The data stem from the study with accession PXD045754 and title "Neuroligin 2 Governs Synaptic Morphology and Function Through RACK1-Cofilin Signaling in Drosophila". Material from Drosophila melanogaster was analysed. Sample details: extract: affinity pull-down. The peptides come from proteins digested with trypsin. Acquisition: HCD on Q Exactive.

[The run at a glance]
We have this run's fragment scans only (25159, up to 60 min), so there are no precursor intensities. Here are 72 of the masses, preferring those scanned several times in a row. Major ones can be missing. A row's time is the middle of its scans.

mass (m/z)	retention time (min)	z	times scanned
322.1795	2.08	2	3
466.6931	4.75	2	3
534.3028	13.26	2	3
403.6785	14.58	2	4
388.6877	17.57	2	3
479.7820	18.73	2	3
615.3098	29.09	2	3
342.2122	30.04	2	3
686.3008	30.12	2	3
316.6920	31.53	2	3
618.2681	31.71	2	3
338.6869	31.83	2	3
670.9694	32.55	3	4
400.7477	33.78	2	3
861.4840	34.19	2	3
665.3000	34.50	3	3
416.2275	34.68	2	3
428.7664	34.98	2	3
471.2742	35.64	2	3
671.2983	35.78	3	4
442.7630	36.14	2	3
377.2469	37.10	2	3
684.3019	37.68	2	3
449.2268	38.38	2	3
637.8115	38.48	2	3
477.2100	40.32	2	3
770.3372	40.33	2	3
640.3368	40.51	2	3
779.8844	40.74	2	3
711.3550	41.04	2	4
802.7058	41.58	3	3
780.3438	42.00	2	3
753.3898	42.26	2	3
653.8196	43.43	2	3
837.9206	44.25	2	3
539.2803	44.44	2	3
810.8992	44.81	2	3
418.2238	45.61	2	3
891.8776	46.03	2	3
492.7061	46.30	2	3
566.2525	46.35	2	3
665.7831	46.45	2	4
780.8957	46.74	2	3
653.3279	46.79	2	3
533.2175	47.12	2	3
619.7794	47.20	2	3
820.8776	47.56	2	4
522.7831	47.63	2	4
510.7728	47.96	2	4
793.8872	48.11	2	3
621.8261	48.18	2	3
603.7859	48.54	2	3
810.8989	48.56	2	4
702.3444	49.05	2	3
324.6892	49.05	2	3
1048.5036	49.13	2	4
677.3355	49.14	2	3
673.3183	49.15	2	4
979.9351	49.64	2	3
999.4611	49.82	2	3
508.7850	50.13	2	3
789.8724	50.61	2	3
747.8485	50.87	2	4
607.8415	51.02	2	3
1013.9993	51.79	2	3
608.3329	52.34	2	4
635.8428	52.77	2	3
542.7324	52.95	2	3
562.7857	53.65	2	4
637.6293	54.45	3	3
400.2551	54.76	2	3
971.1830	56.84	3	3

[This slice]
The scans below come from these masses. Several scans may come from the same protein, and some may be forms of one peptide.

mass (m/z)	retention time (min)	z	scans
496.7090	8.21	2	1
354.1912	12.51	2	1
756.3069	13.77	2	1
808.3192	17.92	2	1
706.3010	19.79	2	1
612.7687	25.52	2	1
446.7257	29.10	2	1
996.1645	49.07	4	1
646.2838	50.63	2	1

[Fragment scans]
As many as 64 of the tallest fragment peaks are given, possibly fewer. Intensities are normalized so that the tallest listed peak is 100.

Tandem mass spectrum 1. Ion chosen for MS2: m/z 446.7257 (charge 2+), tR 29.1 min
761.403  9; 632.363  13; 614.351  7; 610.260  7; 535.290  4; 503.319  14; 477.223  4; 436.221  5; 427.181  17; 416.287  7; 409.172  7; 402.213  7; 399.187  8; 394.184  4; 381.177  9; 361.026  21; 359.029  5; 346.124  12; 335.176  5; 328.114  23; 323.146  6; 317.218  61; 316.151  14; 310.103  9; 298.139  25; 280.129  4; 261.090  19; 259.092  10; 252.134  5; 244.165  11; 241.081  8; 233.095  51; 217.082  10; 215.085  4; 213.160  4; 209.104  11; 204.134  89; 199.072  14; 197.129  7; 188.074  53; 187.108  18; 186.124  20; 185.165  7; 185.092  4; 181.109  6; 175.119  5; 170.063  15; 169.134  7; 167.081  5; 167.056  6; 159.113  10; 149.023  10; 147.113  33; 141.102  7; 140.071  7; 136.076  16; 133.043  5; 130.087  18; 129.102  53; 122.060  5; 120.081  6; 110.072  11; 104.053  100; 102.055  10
Best match: MEESVLGK
Confidence: confident, 99%
Lower-ranked matches: none close
Assigned peaks: [(147.113, "y1"), (204.134, "y2"), (317.218, "y3"), (416.287, "y4"), (503.319, "y5"), (632.363, "y6"), (761.403, "y7"), (261.090, "b2"), (129.102, "y1-H2O"), (130.087, "y1-NH3"), (186.124, "y2-H2O"), (187.108, "y2-NH3"), (614.351, "y6-H2O"), (233.095, "a2"), (185.165, "int(VL-CO)"), (199.072, "int(ES-H2O)"), (213.160, "int(VL)"), (217.082, "int(ES)"), (241.081, "int(EE-H2O)"), (259.092, "int(EE)"), (298.139, "int(ESV-H2O)"), (316.151, "int(ESV)"), (328.114, "int(EES-H2O)"), (346.124, "int(EES)"), (102.055, "imm(E)"), (104.053, "imm(M)")]

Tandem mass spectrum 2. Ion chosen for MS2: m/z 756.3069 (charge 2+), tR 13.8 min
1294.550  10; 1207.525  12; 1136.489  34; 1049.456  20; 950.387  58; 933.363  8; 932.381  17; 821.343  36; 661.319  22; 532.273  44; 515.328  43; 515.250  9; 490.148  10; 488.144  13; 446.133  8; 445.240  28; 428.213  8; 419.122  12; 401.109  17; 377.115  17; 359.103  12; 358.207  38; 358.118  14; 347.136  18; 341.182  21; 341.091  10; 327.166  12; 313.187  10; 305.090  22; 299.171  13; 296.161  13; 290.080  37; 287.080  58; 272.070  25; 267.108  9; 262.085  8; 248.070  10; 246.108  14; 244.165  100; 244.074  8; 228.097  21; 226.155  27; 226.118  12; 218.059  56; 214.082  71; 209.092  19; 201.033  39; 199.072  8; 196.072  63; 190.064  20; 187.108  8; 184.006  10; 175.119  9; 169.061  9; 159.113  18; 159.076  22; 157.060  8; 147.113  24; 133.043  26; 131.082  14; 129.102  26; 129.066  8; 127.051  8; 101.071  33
Best match: GC[Carbamidomethyl]SASVEC[Carbamidomethyl]ESSNPK
Confidence: confident, 99%
Lower-ranked matches: none close
Assigned peaks: [(147.113, "y1"), (244.165, "y2"), (358.207, "y3"), (445.240, "y4"), (532.273, "y5"), (661.319, "y6"), (821.343, "y7"), (950.387, "y8"), (1049.456, "y9"), (1136.489, "y10"), (1207.525, "y11"), (1294.550, "y12"), (218.059, "b2"), (305.090, "b3"), (129.102, "y1-H2O"), (226.155, "y2-H2O"), (341.182, "y3-NH3"), (428.213, "y4-NH3"), (515.250, "y5-NH3"), (932.381, "y8-H2O"), (933.363, "y8-NH3"), (287.080, "b3-H2O"), (358.118, "b4-H2O"), (190.064, "a2"), (131.082, "int(SA-CO)"), (159.076, "int(SA)"), (159.113, "int(SV-CO)"), (187.108, "int(SV)"), (228.097, "int(SAS-H2O)"), (246.108, "int(SAS)"), (248.070, "int(C[Carbamidomethyl]S)"), (262.085, "int(EC[Carbamidomethyl]-CO)"), (272.070, "int(EC[Carbamidomethyl]-H2O)"), (290.080, "int(EC[Carbamidomethyl])"), (359.103, "int(C[Carbamidomethyl]ES-H2O)"), (377.115, "int(C[Carbamidomethyl]ES)"), (401.109, "int(EC[Carbamidomethyl]E-H2O)"), (419.122, "int(EC[Carbamidomethyl]E)"), (133.043, "imm(C(cam))")]

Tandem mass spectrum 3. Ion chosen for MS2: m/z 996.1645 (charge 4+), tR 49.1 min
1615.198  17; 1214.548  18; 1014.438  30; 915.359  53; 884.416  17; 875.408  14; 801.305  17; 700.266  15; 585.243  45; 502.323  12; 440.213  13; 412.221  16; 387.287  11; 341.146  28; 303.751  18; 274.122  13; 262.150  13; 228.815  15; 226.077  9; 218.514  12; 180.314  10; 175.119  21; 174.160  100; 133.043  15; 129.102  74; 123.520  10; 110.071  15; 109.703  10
Best match: LC[Carbamidomethyl]NSQTDEDC[Carbamidomethyl]AVAPENVETNTQC[Carbamidomethyl]ESLVNTDC[Carbamidomethyl]YSR at M+2
Confidence: leaning, 75%
Lower-ranked matches: something else (doubtful, 25%)
Assigned peaks: [(175.119, "y1"), (262.150, "y2"), (585.243, "y4"), (700.266, "y5"), (801.305, "y6"), (915.359, "y7"), (1014.438, "y8"), (1214.548, "y10"), (274.122, "b2"), (341.146, "int(PEN)"), (440.213, "int(PENV)"), (133.043, "imm(C(cam))")]

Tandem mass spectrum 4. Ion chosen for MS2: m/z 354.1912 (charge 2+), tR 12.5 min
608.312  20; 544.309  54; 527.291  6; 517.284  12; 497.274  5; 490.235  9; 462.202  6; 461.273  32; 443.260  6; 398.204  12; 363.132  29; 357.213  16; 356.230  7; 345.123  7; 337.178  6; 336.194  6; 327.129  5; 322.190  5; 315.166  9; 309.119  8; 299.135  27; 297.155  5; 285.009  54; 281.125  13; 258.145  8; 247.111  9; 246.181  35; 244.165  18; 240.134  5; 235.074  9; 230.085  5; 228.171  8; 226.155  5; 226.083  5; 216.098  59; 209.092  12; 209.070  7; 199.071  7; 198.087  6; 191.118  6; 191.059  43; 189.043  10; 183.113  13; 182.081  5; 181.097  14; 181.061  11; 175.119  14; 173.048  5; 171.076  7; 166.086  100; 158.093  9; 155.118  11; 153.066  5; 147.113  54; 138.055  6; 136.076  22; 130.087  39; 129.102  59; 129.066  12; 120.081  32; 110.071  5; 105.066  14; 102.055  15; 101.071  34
Best match: VAGDFAK
Confidence: tentative, 40%
Lower-ranked matches: something else (tentative, 60%)
Assigned peaks: [(147.113, "y1"), (608.312, "y6"), (490.235, "b5"), (129.102, "y1-H2O"), (130.087, "y1-NH3"), (120.081, "imm(F)")]

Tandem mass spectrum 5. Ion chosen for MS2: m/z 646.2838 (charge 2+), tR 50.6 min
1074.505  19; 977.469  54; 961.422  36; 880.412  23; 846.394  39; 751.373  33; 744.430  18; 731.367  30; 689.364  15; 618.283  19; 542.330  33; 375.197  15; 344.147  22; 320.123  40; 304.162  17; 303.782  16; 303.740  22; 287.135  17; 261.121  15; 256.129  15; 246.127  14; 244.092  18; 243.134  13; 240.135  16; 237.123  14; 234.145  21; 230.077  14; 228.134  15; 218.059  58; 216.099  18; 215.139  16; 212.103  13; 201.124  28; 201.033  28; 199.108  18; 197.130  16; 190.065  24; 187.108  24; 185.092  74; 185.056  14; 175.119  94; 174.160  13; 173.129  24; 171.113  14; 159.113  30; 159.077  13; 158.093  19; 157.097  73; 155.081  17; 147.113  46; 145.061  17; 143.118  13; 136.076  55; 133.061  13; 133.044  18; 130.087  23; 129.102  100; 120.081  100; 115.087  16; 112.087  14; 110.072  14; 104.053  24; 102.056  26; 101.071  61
Best match: GC[Carbamidomethyl]LDDLNEAER
Confidence: confident, 99%
Lower-ranked matches: none close
Assigned peaks: [(175.119, "y1"), (304.162, "y2"), (375.197, "y3"), (618.283, "y5"), (731.367, "y6"), (846.394, "y7"), (961.422, "y8"), (1074.505, "y9"), (218.059, "b2"), (158.093, "y1-NH3"), (287.135, "y2-NH3"), (190.065, "a2"), (344.147, "int(LDD)"), (102.056, "imm(E)"), (112.087, "imm(R-NH3)"), (133.044, "imm(C(cam))")]

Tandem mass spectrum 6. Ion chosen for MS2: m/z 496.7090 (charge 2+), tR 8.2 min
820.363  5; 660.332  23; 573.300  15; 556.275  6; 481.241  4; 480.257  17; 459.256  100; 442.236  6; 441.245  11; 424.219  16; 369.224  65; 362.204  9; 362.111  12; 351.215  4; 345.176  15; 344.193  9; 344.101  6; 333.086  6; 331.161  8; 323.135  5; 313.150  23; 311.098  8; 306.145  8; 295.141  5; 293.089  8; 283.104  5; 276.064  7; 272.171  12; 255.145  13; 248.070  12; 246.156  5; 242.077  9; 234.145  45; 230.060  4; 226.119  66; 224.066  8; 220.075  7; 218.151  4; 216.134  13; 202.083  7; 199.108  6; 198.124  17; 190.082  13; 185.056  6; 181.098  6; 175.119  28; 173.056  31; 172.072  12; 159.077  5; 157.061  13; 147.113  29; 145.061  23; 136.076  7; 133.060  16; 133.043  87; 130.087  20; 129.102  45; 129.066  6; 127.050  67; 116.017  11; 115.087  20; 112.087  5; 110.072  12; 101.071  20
Best match: GDC[Carbamidomethyl]SNPQSK
Confidence: confident, 99%
Lower-ranked matches: none close
Assigned peaks: [(147.113, "y1"), (234.145, "y2"), (362.204, "y3"), (459.256, "y4"), (573.300, "y5"), (660.332, "y6"), (820.363, "y7"), (173.056, "b2"), (333.086, "b3"), (129.102, "y1-H2O"), (130.087, "y1-NH3"), (216.134, "y2-H2O"), (344.193, "y3-H2O"), (345.176, "y3-NH3"), (441.245, "y4-H2O"), (556.275, "y5-NH3"), (145.061, "a2"), (295.141, "int(PQS-H2O)"), (313.150, "int(PQS)"), (344.101, "int(C[Carbamidomethyl]SN-H2O)"), (362.111, "int(C[Carbamidomethyl]SN)"), (101.071, "imm(Q)"), (133.043, "imm(C(cam))")]

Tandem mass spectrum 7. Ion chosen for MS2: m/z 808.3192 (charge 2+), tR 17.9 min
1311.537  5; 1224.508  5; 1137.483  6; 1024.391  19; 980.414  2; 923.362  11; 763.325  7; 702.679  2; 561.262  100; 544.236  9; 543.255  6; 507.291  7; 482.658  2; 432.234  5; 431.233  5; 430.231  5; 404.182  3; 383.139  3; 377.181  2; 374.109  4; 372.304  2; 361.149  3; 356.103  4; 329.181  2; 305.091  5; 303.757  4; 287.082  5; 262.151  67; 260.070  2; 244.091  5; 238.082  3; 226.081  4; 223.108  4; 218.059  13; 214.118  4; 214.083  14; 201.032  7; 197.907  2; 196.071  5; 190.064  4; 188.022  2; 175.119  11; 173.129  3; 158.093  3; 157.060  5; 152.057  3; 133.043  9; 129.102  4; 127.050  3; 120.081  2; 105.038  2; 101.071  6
Best match: GC[Carbamidomethyl]SSSLTC[Carbamidomethyl]SDPSDSR
Confidence: confident, 99%
Lower-ranked matches: none close
Assigned peaks: [(175.119, "y1"), (262.151, "y2"), (377.181, "y3"), (561.262, "y5"), (763.325, "y7"), (923.362, "y8"), (1024.391, "y9"), (1137.483, "y10"), (1224.508, "y11"), (1311.537, "y12"), (218.059, "b2"), (305.091, "b3"), (158.093, "y1-NH3"), (543.255, "y5-H2O"), (544.236, "y5-NH3"), (287.082, "b3-H2O"), (374.109, "b4-H2O"), (190.064, "a2"), (133.043, "imm(C(cam))")]

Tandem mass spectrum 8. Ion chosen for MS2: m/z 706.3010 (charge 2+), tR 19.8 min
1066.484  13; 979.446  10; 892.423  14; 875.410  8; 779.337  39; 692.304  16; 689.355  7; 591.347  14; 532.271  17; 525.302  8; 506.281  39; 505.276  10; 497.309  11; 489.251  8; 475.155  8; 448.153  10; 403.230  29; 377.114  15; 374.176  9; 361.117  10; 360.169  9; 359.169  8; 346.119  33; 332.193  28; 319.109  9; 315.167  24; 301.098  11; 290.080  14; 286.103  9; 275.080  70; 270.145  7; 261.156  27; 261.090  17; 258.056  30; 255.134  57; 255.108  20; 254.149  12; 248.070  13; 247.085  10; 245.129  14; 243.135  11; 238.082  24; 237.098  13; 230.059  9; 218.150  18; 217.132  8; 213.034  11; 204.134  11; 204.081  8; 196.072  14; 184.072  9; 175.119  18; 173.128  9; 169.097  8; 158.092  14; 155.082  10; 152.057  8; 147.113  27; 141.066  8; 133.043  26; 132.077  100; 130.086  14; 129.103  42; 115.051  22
Best match: NC[Carbamidomethyl]ASSLSC[Carbamidomethyl]EANAK
Confidence: confident, 99%
Lower-ranked matches: none close
Assigned peaks: [(147.113, "y1"), (218.150, "y2"), (332.193, "y3"), (403.230, "y4"), (532.271, "y5"), (692.304, "y6"), (779.337, "y7"), (892.423, "y8"), (979.446, "y9"), (1066.484, "y10"), (275.080, "b2"), (346.119, "b3"), (129.103, "y1-H2O"), (130.086, "y1-NH3"), (315.167, "y3-NH3"), (258.056, "b2-NH3"), (247.085, "a2"), (301.098, "int(C[Carbamidomethyl]AS-H2O)"), (319.109, "int(C[Carbamidomethyl]AS)"), (361.117, "int(C[Carbamidomethyl]EA)"), (377.114, "int(SC[Carbamidomethyl]E)"), (448.153, "int(SC[Carbamidomethyl]EA)"), (133.043, "imm(C(cam))")]

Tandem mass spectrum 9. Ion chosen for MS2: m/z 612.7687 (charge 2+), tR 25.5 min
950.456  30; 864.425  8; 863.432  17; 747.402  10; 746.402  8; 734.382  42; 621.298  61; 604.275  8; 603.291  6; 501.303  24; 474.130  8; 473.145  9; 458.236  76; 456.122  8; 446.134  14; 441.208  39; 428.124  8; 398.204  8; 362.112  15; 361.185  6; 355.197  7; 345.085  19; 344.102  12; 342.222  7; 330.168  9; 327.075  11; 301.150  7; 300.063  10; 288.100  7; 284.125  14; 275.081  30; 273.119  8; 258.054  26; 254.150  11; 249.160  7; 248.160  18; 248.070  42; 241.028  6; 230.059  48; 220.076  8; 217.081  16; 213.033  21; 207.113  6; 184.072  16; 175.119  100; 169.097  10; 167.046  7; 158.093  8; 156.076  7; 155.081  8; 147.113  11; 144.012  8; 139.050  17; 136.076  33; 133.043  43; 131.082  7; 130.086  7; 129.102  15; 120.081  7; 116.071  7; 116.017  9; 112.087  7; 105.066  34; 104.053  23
Best match: C[Carbamidomethyl]NSEIYPADR
Confidence: confident, 99%
Lower-ranked matches: none close
Assigned peaks: [(175.119, "y1"), (361.185, "y3"), (458.236, "y4"), (621.298, "y5"), (734.382, "y6"), (863.432, "y7"), (950.456, "y8"), (275.081, "b2"), (362.112, "b3"), (158.093, "y1-NH3"), (273.119, "y2-NH3"), (441.208, "y4-NH3"), (603.291, "y5-H2O"), (604.275, "y5-NH3"), (258.054, "b2-NH3"), (344.102, "b3-H2O"), (345.085, "b3-NH3"), (473.145, "b4-H2O"), (474.130, "b4-NH3"), (133.043, "a1"), (169.097, "int(PA)"), (217.081, "int(SE)"), (284.125, "int(PAD)"), (330.168, "int(SEI)"), (112.087, "imm(R-NH3)"), (136.076, "imm(Y)")]

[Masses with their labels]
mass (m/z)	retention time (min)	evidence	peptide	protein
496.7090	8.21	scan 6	GDC[Carbamidomethyl]SNPQSK	DUF753 domain-containing protein (Q8MLU9)
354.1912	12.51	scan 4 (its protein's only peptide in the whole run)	VAGDFAK (only a guess)	nahoda, if the peptide is right (rests on one peptide)
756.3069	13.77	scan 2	GC[Carbamidomethyl]SASVEC[Carbamidomethyl]ESSNPK	DUF753 domain-containing protein (Q8MLU9)
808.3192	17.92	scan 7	GC[Carbamidomethyl]SSSLTC[Carbamidomethyl]SDPSDSR	DUF753 domain-containing protein (Q8MLU9)
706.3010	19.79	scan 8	NC[Carbamidomethyl]ASSLSC[Carbamidomethyl]EANAK	DUF753 domain-containing protein (Q8MLU9)
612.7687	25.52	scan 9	C[Carbamidomethyl]NSEIYPADR	DUF753 domain-containing protein (Q8MLU9)
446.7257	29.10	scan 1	MEESVLGK	lic
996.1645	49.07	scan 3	LC[Carbamidomethyl]NSQTDEDC[Carbamidomethyl]AVAPENVETNTQC[Carbamidomethyl]ESLVNTDC[Carbamidomethyl]YSR at M+2 (uncertain)	DUF753 domain-containing protein (Q8MLU9), if the peptide is right
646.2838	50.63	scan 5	GC[Carbamidomethyl]LDDLNEAER	DUF753 domain-containing protein (Q8MLU9)

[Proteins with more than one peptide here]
- Scans 2, 5, 6, 7, 8 and 9: 6 peptides of DUF753 domain-containing protein (Dmel\CG13492, Q8MLU9). These scans cover residues 203-211, 408-421, 770-779, 1420-1430, 1669-1683 and 2091-2103 of its 2979 residues. Scan 3 may belong here too.